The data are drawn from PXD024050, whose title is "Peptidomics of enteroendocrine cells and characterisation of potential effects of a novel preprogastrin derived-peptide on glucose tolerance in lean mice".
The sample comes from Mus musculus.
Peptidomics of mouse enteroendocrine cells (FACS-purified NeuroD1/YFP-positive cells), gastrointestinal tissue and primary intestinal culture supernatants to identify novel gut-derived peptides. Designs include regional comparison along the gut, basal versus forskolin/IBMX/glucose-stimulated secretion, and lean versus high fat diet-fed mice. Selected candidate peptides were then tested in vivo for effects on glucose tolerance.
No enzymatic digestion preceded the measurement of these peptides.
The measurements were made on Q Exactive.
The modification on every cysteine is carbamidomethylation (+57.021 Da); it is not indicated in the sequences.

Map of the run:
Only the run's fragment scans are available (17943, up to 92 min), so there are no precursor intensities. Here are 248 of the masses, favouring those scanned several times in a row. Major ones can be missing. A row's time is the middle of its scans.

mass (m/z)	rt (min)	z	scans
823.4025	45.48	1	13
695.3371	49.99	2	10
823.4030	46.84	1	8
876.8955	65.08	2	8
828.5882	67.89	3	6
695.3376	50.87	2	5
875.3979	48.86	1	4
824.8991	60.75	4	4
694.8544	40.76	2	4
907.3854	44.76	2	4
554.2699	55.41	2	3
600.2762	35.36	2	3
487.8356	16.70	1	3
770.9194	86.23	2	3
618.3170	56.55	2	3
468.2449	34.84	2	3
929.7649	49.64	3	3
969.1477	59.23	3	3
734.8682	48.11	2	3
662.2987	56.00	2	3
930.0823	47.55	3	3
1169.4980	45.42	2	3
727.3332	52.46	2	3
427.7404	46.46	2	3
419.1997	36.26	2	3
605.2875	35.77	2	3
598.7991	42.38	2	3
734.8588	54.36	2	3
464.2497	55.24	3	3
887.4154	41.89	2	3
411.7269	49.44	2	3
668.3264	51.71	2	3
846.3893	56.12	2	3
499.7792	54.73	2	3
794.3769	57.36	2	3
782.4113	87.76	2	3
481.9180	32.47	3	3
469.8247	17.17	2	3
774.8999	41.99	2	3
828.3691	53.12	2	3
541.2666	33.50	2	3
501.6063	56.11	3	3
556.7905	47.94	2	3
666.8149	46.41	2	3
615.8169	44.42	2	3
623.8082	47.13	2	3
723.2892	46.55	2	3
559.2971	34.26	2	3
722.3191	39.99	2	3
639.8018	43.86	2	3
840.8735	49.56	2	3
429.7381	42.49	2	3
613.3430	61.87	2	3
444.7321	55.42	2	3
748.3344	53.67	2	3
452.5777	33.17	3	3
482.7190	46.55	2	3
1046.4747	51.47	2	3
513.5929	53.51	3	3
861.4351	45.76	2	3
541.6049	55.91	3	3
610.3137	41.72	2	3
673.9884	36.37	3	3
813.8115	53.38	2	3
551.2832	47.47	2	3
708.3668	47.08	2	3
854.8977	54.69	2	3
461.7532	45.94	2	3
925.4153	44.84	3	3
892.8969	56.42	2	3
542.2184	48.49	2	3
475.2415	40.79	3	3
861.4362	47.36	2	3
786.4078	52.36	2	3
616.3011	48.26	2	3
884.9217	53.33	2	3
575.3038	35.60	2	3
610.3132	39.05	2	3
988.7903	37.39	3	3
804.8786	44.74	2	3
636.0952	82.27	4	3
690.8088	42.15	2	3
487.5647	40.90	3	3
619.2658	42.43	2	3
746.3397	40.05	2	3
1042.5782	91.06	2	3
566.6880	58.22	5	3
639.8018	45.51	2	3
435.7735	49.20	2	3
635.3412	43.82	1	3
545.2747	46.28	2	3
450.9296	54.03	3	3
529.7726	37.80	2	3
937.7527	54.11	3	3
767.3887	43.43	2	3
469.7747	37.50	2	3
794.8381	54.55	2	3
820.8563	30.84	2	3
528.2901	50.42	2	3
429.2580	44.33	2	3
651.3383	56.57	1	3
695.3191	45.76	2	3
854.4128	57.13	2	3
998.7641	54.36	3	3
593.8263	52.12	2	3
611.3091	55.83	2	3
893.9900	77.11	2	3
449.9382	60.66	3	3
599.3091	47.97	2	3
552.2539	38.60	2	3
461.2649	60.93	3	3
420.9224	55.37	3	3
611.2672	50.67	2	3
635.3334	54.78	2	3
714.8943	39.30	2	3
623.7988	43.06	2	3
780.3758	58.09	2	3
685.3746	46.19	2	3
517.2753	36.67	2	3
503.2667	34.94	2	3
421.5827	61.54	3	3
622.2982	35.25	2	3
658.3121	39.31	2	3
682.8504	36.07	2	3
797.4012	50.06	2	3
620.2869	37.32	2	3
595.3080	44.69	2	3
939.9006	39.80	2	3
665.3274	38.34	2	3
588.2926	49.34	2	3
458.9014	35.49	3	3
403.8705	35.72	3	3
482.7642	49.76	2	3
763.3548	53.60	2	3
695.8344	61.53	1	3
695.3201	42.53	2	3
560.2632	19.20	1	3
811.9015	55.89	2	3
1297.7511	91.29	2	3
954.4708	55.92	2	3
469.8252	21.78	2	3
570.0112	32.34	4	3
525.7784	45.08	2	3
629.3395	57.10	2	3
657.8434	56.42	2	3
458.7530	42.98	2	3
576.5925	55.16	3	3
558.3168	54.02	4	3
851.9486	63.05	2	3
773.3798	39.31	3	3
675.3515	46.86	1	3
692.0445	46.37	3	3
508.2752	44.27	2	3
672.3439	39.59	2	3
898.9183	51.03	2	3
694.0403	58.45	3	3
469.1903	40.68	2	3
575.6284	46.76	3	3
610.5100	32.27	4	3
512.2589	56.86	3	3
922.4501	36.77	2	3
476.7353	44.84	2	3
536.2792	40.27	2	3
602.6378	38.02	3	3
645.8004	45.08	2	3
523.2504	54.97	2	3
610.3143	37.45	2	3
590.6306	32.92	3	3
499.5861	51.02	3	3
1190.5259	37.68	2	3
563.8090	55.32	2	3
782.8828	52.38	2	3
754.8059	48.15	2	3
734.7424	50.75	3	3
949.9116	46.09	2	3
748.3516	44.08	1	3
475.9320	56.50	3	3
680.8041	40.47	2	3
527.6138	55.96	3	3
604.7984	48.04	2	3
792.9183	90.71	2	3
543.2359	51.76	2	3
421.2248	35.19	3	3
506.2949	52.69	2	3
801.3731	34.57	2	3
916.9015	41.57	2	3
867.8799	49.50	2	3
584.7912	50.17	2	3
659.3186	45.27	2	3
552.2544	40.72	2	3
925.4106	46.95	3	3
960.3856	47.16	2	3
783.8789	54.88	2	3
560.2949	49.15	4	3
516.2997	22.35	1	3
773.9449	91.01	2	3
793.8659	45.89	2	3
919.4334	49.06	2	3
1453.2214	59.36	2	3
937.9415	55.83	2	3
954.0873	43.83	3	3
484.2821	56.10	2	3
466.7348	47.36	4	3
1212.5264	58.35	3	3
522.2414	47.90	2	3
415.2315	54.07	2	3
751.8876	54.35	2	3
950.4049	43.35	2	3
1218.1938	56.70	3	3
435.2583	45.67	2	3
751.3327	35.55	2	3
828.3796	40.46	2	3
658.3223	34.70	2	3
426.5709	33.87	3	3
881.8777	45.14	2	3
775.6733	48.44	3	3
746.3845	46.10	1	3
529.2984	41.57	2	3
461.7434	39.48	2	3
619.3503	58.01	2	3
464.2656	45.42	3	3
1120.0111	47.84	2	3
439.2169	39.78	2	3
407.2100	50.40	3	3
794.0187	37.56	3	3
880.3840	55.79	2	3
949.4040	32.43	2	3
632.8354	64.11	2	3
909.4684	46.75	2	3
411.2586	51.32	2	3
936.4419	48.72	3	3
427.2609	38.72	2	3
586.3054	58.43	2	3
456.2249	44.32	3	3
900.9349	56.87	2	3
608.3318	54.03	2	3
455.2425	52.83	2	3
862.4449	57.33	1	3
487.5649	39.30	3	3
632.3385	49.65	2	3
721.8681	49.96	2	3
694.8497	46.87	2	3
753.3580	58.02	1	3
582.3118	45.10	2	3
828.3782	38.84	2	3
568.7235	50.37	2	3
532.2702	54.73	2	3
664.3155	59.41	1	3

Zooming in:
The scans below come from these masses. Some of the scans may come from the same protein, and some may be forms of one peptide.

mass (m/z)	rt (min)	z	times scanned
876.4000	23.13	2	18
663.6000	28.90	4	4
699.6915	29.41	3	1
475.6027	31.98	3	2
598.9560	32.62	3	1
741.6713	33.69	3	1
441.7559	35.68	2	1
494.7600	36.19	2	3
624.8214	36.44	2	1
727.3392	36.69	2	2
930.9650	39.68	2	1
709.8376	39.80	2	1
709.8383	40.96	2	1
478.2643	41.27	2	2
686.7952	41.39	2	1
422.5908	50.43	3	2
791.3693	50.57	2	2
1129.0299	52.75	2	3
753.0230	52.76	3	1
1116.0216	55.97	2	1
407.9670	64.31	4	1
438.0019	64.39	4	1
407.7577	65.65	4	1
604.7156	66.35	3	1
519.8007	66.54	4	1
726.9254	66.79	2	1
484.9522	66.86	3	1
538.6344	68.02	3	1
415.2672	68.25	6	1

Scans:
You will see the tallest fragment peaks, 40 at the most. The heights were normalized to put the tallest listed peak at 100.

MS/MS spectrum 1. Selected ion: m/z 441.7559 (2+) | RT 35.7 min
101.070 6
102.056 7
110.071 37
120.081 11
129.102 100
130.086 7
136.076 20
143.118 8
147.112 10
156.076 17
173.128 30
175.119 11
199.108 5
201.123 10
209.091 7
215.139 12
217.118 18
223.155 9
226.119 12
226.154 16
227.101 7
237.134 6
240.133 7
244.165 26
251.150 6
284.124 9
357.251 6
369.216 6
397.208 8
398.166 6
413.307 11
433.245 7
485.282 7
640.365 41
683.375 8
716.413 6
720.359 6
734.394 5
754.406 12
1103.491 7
Candidates:
1) KNPADLPK (prob. 99%)
Explained peaks:
y(1)	147.11
y(2)	244.17
y(3)	357.25
y(6)	640.37
y(7)	754.41
y(1)-18	129.10
y(1)-17	130.09
y(2)-18	226.15
b(2)-17	226.12
precursor-17(2+)	433.25
internal PAD	284.12
internal PADL	397.21
internal NPAD	398.17

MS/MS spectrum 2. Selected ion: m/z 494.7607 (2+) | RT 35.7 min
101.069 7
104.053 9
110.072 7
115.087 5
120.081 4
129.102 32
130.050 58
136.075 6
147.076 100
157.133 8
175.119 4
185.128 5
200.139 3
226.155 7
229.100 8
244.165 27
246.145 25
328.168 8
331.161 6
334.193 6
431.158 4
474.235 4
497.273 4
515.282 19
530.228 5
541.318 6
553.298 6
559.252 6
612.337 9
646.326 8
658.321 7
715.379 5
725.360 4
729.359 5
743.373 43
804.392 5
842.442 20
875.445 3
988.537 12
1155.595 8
Candidates:
1) LAKSDPMVQ (prob. 99%)
Explained peaks:
y(1)	147.08
y(2)	246.15
y(4)	474.24
y(7)	804.39
b(2)	185.13
b(5)	515.28
b(6)	612.34
b(7)	743.37
b(8)	842.44
y(1)-17	130.05
b(5)-18	497.27
b(7)-18	725.36
a(2)	157.13
a(7)	715.38
internal AK	200.14
internal PM	229.10
internal PMV	328.17
internal KSD	331.16
internal SDPM	431.16
immonium M	104.05

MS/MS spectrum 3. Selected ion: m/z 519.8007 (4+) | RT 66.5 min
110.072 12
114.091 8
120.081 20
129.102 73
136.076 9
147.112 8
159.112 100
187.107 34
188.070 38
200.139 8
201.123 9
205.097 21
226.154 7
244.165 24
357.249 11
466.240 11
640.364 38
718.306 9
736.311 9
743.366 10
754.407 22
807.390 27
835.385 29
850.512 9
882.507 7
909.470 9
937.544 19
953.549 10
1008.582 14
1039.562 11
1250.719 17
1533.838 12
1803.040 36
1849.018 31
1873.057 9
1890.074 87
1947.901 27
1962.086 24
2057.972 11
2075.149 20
Compared with scan 1, the neutral mass is about 1193.68 Da heavier. Recurring here: scan 1's y(1), y(2), y(3), y(6) and y(7).
Candidates:
1) SVSPVVRVAVEAKNPADLPK (prob. 90%)
Explained peaks:
y(1)	147.11
y(2)	244.17
y(3)	357.25
y(6)	640.36
y(7)	754.41
y(8)	882.51
y(17)	1803.04
y(18)	1890.07
b(2)	187.11
y(1)-18	129.10
y(2)-18	226.15
y(18)-17	1873.06
a(2)	159.11
internal AK	200.14

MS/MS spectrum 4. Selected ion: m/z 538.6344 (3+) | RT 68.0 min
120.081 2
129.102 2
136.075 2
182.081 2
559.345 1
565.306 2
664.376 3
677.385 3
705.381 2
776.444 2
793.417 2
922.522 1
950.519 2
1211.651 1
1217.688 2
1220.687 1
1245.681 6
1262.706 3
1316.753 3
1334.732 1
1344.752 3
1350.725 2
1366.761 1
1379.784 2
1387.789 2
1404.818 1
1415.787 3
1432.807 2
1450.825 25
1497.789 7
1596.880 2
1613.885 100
Candidates:
1) VFRRYVEVGRVAY (prob. 99%)
Explained peaks:
y(1)	182.08
y(5)	565.31
y(6)	664.38
y(7)	793.42
y(10)	1211.65
b(4)	559.35
b(7)	950.52
b(10)	1262.71
b(12)	1432.81
y(11)-17	1350.73
y(12)-17	1497.79
b(5)-17	705.38
b(10)-17	1245.68
b(11)-17	1344.75
b(12)-17	1415.79
a(7)	922.52
a(12)	1404.82
precursor	1613.89
immonium F	120.08
immonium Y	136.08

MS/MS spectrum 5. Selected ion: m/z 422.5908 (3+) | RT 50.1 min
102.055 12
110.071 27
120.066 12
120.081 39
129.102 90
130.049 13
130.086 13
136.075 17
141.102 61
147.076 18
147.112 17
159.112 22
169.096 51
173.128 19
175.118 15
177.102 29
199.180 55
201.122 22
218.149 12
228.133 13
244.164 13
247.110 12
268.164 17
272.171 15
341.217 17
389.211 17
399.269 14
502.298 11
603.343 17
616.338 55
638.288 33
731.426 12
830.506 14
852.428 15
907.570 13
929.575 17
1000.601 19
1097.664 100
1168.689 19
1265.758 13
Candidates:
1) PAPAVVKKQEAK (prob. 99%)
Explained peaks:
y(1)	147.11
y(2)	218.15
y(5)	603.34
y(7)	830.51
y(8)	929.58
y(9)	1000.60
y(10)	1097.66
y(11)	1168.69
b(2)	169.10
y(1)-18	129.10
y(1)-17	130.09
y(2)-17	201.12
a(2)	141.10
precursor	1265.76
internal PAV	268.16
immonium E	102.06

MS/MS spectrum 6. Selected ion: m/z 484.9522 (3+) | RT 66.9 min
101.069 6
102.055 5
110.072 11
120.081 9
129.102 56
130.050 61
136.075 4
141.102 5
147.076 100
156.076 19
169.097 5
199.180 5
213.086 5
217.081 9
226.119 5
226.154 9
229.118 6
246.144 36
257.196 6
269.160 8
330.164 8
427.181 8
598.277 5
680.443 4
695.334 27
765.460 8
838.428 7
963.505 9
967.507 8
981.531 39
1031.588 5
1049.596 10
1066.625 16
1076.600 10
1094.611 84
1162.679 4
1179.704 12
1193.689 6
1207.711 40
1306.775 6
Candidates:
1) KKPAGPSVSELIVQ (prob. 90%)
Explained peaks:
y(1)	147.08
y(2)	246.14
b(2)	257.20
b(2)(2+)	129.10
b(8)	765.46
b(10)	981.53
b(11)	1094.61
b(12)	1207.71
b(13)	1306.78
y(1)-17	130.05
y(2)-17	229.12
b(11)-18	1076.60
a(11)	1066.63
a(12)	1179.70
internal PA-28	141.10
internal PA	169.10
internal SE	217.08
internal PAG	226.12
internal KP	226.15
internal SEL	330.16
immonium E	102.06

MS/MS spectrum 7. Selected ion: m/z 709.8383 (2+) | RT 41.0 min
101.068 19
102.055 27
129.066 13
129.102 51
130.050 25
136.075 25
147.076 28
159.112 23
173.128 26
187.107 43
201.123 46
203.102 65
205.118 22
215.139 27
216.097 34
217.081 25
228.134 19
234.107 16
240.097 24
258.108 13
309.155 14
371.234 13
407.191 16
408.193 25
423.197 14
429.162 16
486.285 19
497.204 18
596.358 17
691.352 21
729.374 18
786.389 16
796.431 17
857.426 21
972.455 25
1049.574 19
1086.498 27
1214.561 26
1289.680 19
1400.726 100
Candidates:
1) RMVVNEGADGGQSV (prob. 99%)
Explained peaks:
y(2)	205.12
b(4)	486.29
b(6)	729.37
b(7)	786.39
b(8)	857.43
b(9)	972.46
b(11)	1086.50
b(12)	1214.56
y(2)-18	187.11
internal EGA-18	240.10
internal EGA	258.11
immonium E	102.06

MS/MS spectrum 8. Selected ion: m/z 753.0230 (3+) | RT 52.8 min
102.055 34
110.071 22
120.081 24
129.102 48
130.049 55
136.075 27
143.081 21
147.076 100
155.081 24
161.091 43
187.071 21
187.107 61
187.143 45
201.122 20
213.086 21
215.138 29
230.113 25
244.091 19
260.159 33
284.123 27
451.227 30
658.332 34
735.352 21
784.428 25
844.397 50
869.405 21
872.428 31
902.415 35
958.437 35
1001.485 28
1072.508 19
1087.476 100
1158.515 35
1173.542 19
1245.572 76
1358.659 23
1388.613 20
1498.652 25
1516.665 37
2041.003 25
Candidates:
1) RLQMEGEGGEATEQPGLNGAAAA (prob. 90%)
Explained peaks:
y(2)	161.09
b(5)	658.33
b(7)	844.40
b(9)	958.44
b(10)	1087.48
b(11)	1158.52
b(13)	1388.61
b(14)	1516.67
y(2)-18	143.08
b(14)-18	1498.65
internal GEG	244.09
immonium E	102.06

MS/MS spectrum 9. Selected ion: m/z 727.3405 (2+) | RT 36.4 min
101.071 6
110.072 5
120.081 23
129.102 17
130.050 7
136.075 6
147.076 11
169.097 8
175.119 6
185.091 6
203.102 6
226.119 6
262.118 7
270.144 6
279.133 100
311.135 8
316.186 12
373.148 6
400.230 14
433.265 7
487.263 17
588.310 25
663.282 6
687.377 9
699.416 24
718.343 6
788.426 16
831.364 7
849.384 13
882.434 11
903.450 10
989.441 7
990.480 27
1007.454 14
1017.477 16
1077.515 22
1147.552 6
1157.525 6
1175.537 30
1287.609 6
Candidates:
1) ASPAPSHNSGTPAPY (prob. 60%)
Explained peaks:
y(2)	279.13
b(9)	849.38
b(11)	1007.45
b(13)	1175.54
b(9)-18	831.36
b(11)-18	989.44
b(13)-18	1157.53
a(13)	1147.55
precursor-18(2+)	718.34
internal TPA	270.14
immonium H	110.07
immonium Y	136.08

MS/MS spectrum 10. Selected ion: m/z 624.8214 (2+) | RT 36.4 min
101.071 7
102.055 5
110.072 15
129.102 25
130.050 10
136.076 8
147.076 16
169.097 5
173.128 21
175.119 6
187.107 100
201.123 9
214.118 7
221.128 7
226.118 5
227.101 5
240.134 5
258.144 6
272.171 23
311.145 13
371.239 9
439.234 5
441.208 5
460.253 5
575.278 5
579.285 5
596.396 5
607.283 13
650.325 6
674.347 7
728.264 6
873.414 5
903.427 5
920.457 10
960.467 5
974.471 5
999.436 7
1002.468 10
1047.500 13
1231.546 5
Candidates:
1) NVGAGGPAPAAGAAPA (prob. 90%)
Explained peaks:
y(2)	187.11
y(3)	258.14
b(2)	214.12
b(12)	920.46
y(2)-18	169.10
y(3)-18	240.13
b(8)-17	607.28
b(12)-17	903.43
b(13)-17	974.47
internal GPA	226.12

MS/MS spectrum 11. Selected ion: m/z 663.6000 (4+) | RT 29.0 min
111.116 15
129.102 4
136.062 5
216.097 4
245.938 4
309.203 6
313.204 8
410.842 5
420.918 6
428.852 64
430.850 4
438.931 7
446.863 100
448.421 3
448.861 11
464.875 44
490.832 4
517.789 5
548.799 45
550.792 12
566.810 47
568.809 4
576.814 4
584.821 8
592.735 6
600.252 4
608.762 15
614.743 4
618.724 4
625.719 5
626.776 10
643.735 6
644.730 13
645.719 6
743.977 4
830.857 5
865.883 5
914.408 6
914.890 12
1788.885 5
Candidates: none found

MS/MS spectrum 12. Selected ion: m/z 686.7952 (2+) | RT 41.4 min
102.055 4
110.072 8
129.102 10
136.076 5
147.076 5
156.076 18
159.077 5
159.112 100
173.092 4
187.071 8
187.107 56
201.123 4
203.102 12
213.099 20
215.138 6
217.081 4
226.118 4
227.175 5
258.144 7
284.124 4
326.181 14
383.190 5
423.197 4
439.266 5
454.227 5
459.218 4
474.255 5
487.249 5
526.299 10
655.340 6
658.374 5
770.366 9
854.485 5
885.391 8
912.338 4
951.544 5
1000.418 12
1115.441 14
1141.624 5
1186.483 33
Candidates:
1) SVADDDDESLLGH (prob. 99%)
Explained peaks:
y(1)	156.08
y(2)	213.10
y(3)	326.18
y(4)	439.27
y(5)	526.30
y(6)	655.34
y(7)	770.37
y(8)	885.39
y(9)	1000.42
y(10)	1115.44
y(11)	1186.48
b(2)	187.11
b(3)	258.14
a(2)	159.11
internal AD-28	159.08
internal AD	187.07
internal SL	201.12
internal ES	217.08
internal LL	227.18
immonium E	102.06
immonium H	110.07

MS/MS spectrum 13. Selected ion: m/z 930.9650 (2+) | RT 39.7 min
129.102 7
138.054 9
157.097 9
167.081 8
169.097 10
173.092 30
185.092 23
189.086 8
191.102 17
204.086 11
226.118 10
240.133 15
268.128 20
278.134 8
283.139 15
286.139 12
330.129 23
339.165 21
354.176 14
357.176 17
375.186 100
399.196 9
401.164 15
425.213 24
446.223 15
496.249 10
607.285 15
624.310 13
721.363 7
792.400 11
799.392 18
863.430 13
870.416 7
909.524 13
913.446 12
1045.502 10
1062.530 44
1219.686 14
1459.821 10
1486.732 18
Candidates:
1) NVGAGGPAPAAGAAPAGGAAPSTA (prob. 90%)
Explained peaks:
y(2)	191.10
y(3)	278.13
y(4)	375.19
y(5)	446.22
y(10)	799.39
b(5)	399.20
b(8)	624.31
b(9)	721.36
b(10)	792.40
b(11)	863.43
b(14)	1062.53
b(20)	1486.73
y(2)-18	173.09
y(4)-18	357.18
b(8)-17	607.29
b(14)-17	1045.50
internal VG-28	129.10
internal VG	157.10
internal PS-18	167.08
internal PA	169.10
internal PS	185.09
internal ST	189.09
internal GPA	226.12
internal APA	240.13
internal PST-18	268.13
internal AGGP	283.14
internal PST	286.14
internal PAGGA	354.18
internal PAGGAA	425.21

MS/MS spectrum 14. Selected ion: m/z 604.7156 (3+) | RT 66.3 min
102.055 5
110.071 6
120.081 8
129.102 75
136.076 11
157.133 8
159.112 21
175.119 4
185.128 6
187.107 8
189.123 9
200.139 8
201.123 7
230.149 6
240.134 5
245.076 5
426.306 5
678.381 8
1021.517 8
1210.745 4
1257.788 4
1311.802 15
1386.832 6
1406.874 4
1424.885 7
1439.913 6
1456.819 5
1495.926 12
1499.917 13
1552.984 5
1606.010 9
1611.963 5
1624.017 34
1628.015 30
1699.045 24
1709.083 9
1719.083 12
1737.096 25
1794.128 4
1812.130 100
Candidates:
1) IAKLEKAKAKELATKLG (prob. 99%)
Explained peaks:
y(2)	189.12
y(3)(2+)	159.11
y(12)	1257.79
y(13)	1386.83
y(14)	1499.92
y(15)	1628.02
y(16)	1699.05
b(2)	185.13
b(4)	426.31
b(11)	1210.75
b(14)	1495.93
b(15)	1624.02
b(16)	1737.10
y(4)-17(2+)	201.12
b(15)-18	1606.01
b(16)-18	1719.08
a(2)	157.13
precursor	1812.13
internal AK	200.14
internal TK	230.15
immonium E	102.06

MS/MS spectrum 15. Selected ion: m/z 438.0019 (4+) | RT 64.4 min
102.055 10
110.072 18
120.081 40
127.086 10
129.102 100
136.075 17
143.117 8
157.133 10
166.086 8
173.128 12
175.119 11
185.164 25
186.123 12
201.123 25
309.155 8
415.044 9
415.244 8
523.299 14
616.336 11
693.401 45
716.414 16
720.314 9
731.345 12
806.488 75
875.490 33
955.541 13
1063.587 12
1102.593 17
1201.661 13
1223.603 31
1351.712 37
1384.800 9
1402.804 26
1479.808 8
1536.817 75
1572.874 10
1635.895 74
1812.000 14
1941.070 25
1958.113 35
Candidates:
1) IVGKKCAADLGLKRGY (prob. 99%)
Explained peaks:
y(4)	523.30
y(6)	693.40
y(7)	806.49
y(10)	1063.59
y(12)	1351.71
y(13)	1479.81
y(14)	1536.82
y(15)	1635.90
a(2)	185.16
internal GK	186.12
immonium Y	136.08

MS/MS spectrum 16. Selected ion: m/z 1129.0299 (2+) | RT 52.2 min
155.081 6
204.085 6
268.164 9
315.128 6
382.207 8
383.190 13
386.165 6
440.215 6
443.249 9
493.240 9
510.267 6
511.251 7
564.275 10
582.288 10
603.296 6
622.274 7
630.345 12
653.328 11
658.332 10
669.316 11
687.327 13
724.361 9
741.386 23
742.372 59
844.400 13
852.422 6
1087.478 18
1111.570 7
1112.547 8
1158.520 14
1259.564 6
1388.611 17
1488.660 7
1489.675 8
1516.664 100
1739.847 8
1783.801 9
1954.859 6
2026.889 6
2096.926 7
The same neutral mass as scan 8, at another charge. The peaks in common include scan 8's b(5), b(7), b(10), b(11), b(13) and b(14).
Candidates:
1) RLQMEGEGGEATEQPGLNGAAAA (prob. 90%)
Explained peaks:
y(9)	741.39
b(5)	658.33
b(7)	844.40
b(10)	1087.48
b(11)	1158.52
b(12)	1259.56
b(13)	1388.61
b(14)	1516.66
b(17)	1783.80
b(19)	1954.86
y(9)-17	724.36
y(10)-17	852.42
a(14)	1488.66
internal PG	155.08
internal PGL	268.16
internal GGEA	315.13
internal PGLN	382.21
internal PGLNGA	510.27
a(14) M+1	1489.68

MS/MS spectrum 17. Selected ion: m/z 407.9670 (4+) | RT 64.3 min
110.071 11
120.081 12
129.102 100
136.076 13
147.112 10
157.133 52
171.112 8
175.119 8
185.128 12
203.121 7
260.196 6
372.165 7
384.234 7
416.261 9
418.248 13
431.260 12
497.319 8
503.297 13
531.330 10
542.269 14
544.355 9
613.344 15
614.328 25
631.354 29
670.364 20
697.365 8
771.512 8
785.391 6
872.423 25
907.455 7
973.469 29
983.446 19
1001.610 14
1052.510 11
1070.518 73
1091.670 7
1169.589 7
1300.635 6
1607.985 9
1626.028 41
Candidates:
1) ISKMVPTSDKGRFY (prob. 99%)
Explained peaks:
y(4)	542.27
y(5)	670.36
y(6)	785.39
y(7)	872.42
y(8)	973.47
y(9)	1070.52
y(10)	1169.59
y(11)	1300.64
y(9)-18	1052.51
immonium F	120.08
immonium Y	136.08

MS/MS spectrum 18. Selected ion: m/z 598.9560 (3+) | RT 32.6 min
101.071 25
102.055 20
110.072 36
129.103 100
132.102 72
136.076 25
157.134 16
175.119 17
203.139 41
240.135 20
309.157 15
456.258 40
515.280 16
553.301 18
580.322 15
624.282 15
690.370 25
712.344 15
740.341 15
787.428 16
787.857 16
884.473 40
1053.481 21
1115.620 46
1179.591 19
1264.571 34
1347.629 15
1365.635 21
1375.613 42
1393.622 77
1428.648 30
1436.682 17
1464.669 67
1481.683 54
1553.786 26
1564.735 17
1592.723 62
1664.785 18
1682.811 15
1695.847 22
Candidates:
1) EAEKLESEHPDQAQAI (prob. 90%)
Explained peaks:
y(1)	132.10
y(2)	203.14
b(9)	1053.48
b(12)	1393.62
b(13)	1464.67
b(14)	1592.72
b(5)-18	553.30
b(11)-18(2+)	624.28
b(12)-18	1375.61
b(14)-18(2+)	787.86
a(1)	102.06
a(12)	1365.64
a(14)	1564.74
immonium Q	101.07
immonium H	110.07

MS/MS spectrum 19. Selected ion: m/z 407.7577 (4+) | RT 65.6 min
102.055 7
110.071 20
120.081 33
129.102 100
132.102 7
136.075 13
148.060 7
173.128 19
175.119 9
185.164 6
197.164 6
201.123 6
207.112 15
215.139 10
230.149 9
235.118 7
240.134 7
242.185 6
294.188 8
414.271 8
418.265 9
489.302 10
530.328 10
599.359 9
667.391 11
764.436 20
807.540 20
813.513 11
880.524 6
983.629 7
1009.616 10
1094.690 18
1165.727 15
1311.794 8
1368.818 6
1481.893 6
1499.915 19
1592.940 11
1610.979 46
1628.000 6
Relative to scan 14, the neutral mass is about 184.12 Da lighter. Shared peaks include scan 14's y(14). Shifted by that mass: that scan's b(4) to 242.19 (b(2) here), b(14) to 1311.79 (b(12) here).
Candidates:
1) KLEKAKAKELATKLG (prob. 90%)
Explained peaks:
y(4)	418.27
y(5)	489.30
y(14)	1499.92
b(2)	242.19
b(12)	1311.79
y(4)-17(2+)	201.12
y(13)-18	1368.82
y(14)-18	1481.89
precursor	1628.00
immonium E	102.06

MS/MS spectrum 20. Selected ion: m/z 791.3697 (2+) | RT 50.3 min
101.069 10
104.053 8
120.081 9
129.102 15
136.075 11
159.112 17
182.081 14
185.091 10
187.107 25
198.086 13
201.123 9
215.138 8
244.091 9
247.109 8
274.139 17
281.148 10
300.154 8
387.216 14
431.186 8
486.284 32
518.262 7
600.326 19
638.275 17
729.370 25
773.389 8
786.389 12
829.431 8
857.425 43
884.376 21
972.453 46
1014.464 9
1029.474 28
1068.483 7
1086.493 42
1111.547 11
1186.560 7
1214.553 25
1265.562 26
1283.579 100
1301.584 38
Against scan 7, the neutral mass is about 163.06 Da heavier. Recurring here: scan 7's b(4), b(6), b(7), b(8), b(9), b(11) and b(12).
Candidates:
1) RMVVNEGADGGQSVY (prob. 99%)
Explained peaks:
y(1)	182.08
y(2)	281.15
b(3)	387.22
b(4)	486.28
b(5)	600.33
b(6)	729.37
b(7)	786.39
b(8)	857.43
b(9)	972.45
b(10)	1029.47
b(11)	1086.49
b(12)	1214.55
b(13)	1301.58
b(11)-18	1068.48
b(13)-18	1283.58
a(8)	829.43
a(12)	1186.56
internal SV-28	159.11
internal SV	187.11
internal NE	244.09
immonium Q	101.07
immonium M	104.05
immonium Y	136.08

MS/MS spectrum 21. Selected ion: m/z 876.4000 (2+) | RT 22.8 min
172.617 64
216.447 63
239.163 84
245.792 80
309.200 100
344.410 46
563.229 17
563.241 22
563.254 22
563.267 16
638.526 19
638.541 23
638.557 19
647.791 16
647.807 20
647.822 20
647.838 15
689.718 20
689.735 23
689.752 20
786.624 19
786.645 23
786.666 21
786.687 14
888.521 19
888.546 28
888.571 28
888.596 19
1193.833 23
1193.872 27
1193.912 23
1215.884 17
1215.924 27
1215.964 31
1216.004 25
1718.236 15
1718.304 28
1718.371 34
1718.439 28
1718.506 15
Candidates: no reliable match

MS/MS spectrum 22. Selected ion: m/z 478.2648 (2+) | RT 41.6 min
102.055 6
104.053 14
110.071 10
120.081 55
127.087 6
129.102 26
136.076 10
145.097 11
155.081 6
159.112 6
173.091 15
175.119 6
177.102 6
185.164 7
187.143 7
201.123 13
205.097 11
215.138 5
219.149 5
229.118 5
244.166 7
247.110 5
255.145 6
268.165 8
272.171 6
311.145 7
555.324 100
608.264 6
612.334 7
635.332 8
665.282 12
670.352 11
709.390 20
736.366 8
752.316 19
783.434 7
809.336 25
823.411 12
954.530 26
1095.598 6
Candidates:
1) ATLDPSVPR (prob. 90%)
Explained peaks:
y(1)	175.12
y(2)	272.17
y(5)	555.32
y(6)	670.35
y(7)	783.43
b(2)	173.09
y(2)-17	255.15
b(2)-18	155.08
b(3)-18	268.17
a(2)	145.10

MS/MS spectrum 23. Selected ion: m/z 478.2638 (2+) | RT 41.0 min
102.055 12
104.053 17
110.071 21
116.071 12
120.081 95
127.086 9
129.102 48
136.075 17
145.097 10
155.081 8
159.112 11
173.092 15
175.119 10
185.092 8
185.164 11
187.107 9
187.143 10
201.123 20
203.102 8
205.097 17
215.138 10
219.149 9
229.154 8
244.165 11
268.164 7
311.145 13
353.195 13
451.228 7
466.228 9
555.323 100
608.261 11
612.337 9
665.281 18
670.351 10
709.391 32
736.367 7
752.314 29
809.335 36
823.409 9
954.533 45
The same precursor as scan 22. The peaks in common include that scan's b(2), y(1), y(5) and y(6).
Candidates:
1) ATLDPSVPR (prob. 90%)
Explained peaks:
y(1)	175.12
y(5)	555.32
y(6)	670.35
b(2)	173.09
b(2)-18	155.08
b(3)-18	268.16
a(2)	145.10

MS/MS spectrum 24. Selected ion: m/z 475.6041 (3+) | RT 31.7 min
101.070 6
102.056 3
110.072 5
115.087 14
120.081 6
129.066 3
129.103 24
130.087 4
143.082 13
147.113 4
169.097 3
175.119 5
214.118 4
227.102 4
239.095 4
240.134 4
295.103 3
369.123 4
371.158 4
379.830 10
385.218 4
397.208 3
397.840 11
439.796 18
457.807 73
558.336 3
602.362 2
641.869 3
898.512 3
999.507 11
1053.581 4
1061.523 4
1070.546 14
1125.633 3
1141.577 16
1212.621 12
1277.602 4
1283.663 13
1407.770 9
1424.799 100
Candidates:
1) AAGQKAPAQKAAGQK (prob. 90%)
Explained peaks:
y(1)	147.11
y(6)	602.36
y(9)	898.51
y(13)(2+)	641.87
b(2)	143.08
y(1)-18	129.10
y(1)-17	130.09
y(4)-18	385.22
a(2)	115.09
precursor	1424.80
immonium Q	101.07

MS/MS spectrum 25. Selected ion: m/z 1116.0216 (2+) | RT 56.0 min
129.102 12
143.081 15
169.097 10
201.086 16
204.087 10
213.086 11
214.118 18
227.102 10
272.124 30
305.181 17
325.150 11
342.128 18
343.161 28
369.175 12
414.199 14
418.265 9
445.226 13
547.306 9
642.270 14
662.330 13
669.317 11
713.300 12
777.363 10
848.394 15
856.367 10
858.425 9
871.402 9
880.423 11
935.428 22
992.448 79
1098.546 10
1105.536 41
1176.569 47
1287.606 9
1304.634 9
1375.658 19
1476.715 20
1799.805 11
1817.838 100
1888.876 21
Candidates:
1) AAAEAPDETAQALGSADDELSAK (prob. 99%)
Explained peaks:
y(3)	305.18
y(4)	418.27
y(5)	547.31
y(6)	662.33
y(7)	777.36
y(8)	848.39
y(9)	935.43
y(10)	992.45
y(11)	1105.54
y(12)	1176.57
y(13)	1304.63
y(14)	1375.66
y(15)	1476.72
y(18)	1817.84
y(19)	1888.88
b(2)	143.08
b(3)	214.12
b(4)	343.16
b(5)	414.20
b(9)	856.37
y(1)-18	129.10
y(13)-17	1287.61
b(4)-18	325.15
internal AP	169.10
internal AE	201.09
internal PD	213.09
internal AAE	272.12
internal PDE	342.13
internal AEAP	369.18
internal PDETAQ	642.27

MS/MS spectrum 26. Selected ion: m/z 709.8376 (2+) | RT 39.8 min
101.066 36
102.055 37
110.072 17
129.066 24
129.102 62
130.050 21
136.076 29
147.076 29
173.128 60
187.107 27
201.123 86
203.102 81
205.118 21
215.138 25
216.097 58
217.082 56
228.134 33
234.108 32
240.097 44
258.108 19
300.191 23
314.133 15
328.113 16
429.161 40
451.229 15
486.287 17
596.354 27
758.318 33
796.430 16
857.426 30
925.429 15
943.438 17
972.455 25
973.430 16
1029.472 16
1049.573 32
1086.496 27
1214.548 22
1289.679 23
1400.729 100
The same precursor as scan 7. Recurring here: that scan's b(4), b(8), b(9), b(11), b(12) and y(2).
Candidates:
1) RMVVNEGADGGQSV (prob. 90%)
Explained peaks:
y(2)	205.12
b(4)	486.29
b(8)	857.43
b(9)	972.46
b(10)	1029.47
b(11)	1086.50
b(12)	1214.55
y(2)-18	187.11
immonium E	102.06

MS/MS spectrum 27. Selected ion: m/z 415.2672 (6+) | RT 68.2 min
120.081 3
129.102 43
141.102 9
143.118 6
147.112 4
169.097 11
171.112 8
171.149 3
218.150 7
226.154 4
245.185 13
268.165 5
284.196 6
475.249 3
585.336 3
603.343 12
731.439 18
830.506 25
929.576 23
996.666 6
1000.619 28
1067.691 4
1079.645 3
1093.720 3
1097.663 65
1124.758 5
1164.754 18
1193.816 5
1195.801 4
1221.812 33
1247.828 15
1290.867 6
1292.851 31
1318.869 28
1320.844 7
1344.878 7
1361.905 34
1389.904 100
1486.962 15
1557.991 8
Against scan 5, the neutral mass is about 1220.81 Da heavier. The peaks in common include that scan's y(1), y(2), y(5), y(7), y(8), y(9) and y(10). Moved by the same mass: scan 5's b(2) to 1389.90 (b(14) here).
Candidates:
1) PKGKKAKGKKVAPAPAVVKKQEAK (prob. 99%)
Explained peaks:
y(1)	147.11
y(2)	218.15
y(4)	475.25
y(5)	603.34
y(6)	731.44
y(7)	830.51
y(8)	929.58
y(9)	1000.62
y(10)	1097.66
b(2)	226.15
b(12)	1221.81
b(13)	1318.87
b(14)	1389.90
b(15)	1486.96
b(16)	1557.99
y(1)-18	129.10
y(5)-18	585.34
y(10)-18	1079.65
a(12)	1193.82
a(13)	1290.87
a(14)	1361.91
internal AP-28	141.10
internal VA-28	143.12
internal AP	169.10
internal VA	171.11
internal VAP	268.17

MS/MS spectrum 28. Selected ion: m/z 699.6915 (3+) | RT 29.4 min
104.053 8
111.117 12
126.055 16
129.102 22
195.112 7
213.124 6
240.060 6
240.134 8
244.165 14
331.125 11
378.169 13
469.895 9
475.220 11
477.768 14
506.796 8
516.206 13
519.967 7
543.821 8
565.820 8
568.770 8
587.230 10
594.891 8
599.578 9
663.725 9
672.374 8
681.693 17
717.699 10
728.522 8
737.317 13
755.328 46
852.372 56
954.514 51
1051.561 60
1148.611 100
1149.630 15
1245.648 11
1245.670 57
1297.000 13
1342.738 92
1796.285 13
Candidates:
1) SGADGQPAAPPPPPPSEATKPK (prob. 90%)
Explained peaks:
y(2)	244.17
y(9)	954.51
y(9)(2+)	477.77
y(10)	1051.56
y(11)	1148.61
y(12)	1245.67
y(13)	1342.74
b(4)	331.13
b(6)	516.21
b(9)	755.33
b(10)	852.37
y(1)-18	129.10
y(11)-18(2+)	565.82
b(9)-18	737.32
internal PP	195.11
internal PAA	240.13

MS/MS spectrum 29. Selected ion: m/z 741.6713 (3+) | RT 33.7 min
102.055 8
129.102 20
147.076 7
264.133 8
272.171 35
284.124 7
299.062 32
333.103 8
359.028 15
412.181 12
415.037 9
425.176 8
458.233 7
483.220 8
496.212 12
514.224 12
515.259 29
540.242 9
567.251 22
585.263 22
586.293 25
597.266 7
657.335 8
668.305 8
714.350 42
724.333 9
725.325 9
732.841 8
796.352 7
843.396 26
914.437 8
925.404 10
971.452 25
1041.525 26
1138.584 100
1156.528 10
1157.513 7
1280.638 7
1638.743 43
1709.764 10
Candidates: no peptide assigned

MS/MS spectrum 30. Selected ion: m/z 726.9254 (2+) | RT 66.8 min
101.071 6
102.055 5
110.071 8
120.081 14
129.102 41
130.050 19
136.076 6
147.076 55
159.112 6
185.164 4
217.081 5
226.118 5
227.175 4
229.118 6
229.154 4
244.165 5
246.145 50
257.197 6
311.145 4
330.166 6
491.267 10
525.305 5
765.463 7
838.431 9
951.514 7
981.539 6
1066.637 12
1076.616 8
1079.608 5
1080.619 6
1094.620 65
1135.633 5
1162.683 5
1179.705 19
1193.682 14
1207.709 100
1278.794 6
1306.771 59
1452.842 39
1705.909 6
Same neutral mass as scan 6, at another charge and at about the same time. The peaks in common include scan 6's b(2), b(8), b(10), b(11), b(12), b(13), y(1) and y(2).
Candidates:
1) KKPAGPSVSELIVQ (prob. 90%)
Explained peaks:
y(1)	147.08
y(2)	246.15
b(2)	257.20
b(8)	765.46
b(10)	981.54
b(10)(2+)	491.27
b(11)	1094.62
b(12)	1207.71
b(13)	1306.77
y(1)-17	130.05
y(2)-17	229.12
b(11)-18	1076.62
a(12)	1179.71
precursor	1452.84
internal SE	217.08
internal PAG	226.12
internal LI	227.18
internal SEL	330.17
immonium Q	101.07
immonium E	102.06

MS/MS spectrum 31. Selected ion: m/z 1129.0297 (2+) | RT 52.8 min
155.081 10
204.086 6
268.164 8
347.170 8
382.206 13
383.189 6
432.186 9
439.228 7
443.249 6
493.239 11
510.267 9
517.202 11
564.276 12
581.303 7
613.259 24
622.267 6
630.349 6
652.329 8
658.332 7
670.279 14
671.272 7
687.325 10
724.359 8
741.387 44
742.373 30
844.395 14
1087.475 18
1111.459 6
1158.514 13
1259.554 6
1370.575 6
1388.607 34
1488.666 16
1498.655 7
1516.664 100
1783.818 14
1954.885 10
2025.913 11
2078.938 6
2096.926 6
Same precursor as scan 16. Recurring here: scan 16's b(10), b(11), b(12), b(13), b(14), b(17), b(19) and y(9).
Candidates:
1) RLQMEGEGGEATEQPGLNGAAAA (prob. 99%)
Explained peaks:
y(9)	741.39
b(5)	658.33
b(7)	844.40
b(10)	1087.48
b(11)	1158.51
b(12)	1259.55
b(13)	1388.61
b(14)	1516.66
b(17)	1783.82
b(19)	1954.89
b(20)	2025.91
y(9)-17	724.36
b(14)-18	1498.66
b(21)-18	2078.94
a(14)	1488.67
internal PG	155.08
internal PGL	268.16
internal PGLN	382.21
internal PGLNG	439.23
internal PGLNGA	510.27

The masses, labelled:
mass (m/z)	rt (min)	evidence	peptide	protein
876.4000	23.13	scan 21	no label	-
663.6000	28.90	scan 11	no label	-
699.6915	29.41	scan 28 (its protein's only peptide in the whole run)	SGADGQPAAPPPPPPSEATKPK	Wasf2 (rests on one peptide)
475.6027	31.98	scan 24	AAGQKAPAQKAAGQK	Rpl14
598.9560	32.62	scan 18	EAEKLESEHPDQAQAI	Sptbn1
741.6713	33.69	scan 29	no label	-
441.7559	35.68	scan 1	KNPADLPK	Eef2
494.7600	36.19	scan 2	LAKSDPMVQ	Eef2
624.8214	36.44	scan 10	NVGAGGPAPAAGAAPA	Rplp1
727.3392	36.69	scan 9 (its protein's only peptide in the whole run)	ASPAPSHNSGTPAPY (uncertain)	Cnot3, if the peptide is right (rests on one peptide)
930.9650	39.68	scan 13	NVGAGGPAPAAGAAPAGGAAPSTA	Rplp1
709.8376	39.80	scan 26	RMVVNEGADGGQSV	Hint1
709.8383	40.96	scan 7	RMVVNEGADGGQSV	Hint1
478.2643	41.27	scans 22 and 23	ATLDPSVPR	-
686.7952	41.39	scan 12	SVADDDDESLLGH	Hint1
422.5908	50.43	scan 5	PAPAVVKKQEAK	Rpl7a
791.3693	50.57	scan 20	RMVVNEGADGGQSVY	Hint1
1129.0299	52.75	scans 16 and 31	RLQMEGEGGEATEQPGLNGAAAA	Efhd2
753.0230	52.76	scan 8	RLQMEGEGGEATEQPGLNGAAAA	Efhd2
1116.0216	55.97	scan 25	AAAEAPDETAQALGSADDELSAK	Efhd2
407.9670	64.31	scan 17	ISKMVPTSDKGRFY	Eef2
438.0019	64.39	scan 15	IVGKKCAADLGLKRGY	Hint1
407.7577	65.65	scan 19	KLEKAKAKELATKLG	Rpl7a
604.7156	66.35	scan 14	IAKLEKAKAKELATKLG	Rpl7a
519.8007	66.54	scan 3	SVSPVVRVAVEAKNPADLPK	Eef2
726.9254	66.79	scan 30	KKPAGPSVSELIVQ	H1-1
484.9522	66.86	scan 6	KKPAGPSVSELIVQ	H1-1
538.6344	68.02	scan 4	VFRRYVEVGRVAY	Rpl14
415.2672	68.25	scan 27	PKGKKAKGKKVAPAPAVVKKQEAK	Rpl7a

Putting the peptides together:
- Scans 1, 2, 3 and 17: 4 peptides of Elongation factor 2 (Eef2, P58252). These scans cover residues 398-411, 500-519 and 527-535 of its 858 residues.
- Scans 4 and 24: 2 peptides of Large ribosomal subunit protein eL14 (Rpl14, Q9CR57). These scans cover residues 2-14 and 175-189 of its 217 residues.
- Scans 5, 14, 19 and 27: 4 peptides of Large ribosomal subunit protein eL8 (Rpl7a, P12970). These scans cover residues 2-25 and 250-266 of its 266 residues.
- Scans 7, 12, 15, 20 and 26: 4 peptides of Adenosine 5'-monophosphoramidase HINT1 (Hint1, P70349). These scans cover residues 64-76 and 79-109 of its 126 residues.
- Scans 8, 16, 25 and 31: 2 peptides of EF-hand domain-containing protein D2 (Efhd2, Q9D8Y0). These scans cover residues 13-58 of its 240 residues.
- Scans 10 and 13: 2 peptides of Large ribosomal subunit protein P1 (Rplp1, P47955). These scans cover residues 62-85 of its 114 residues.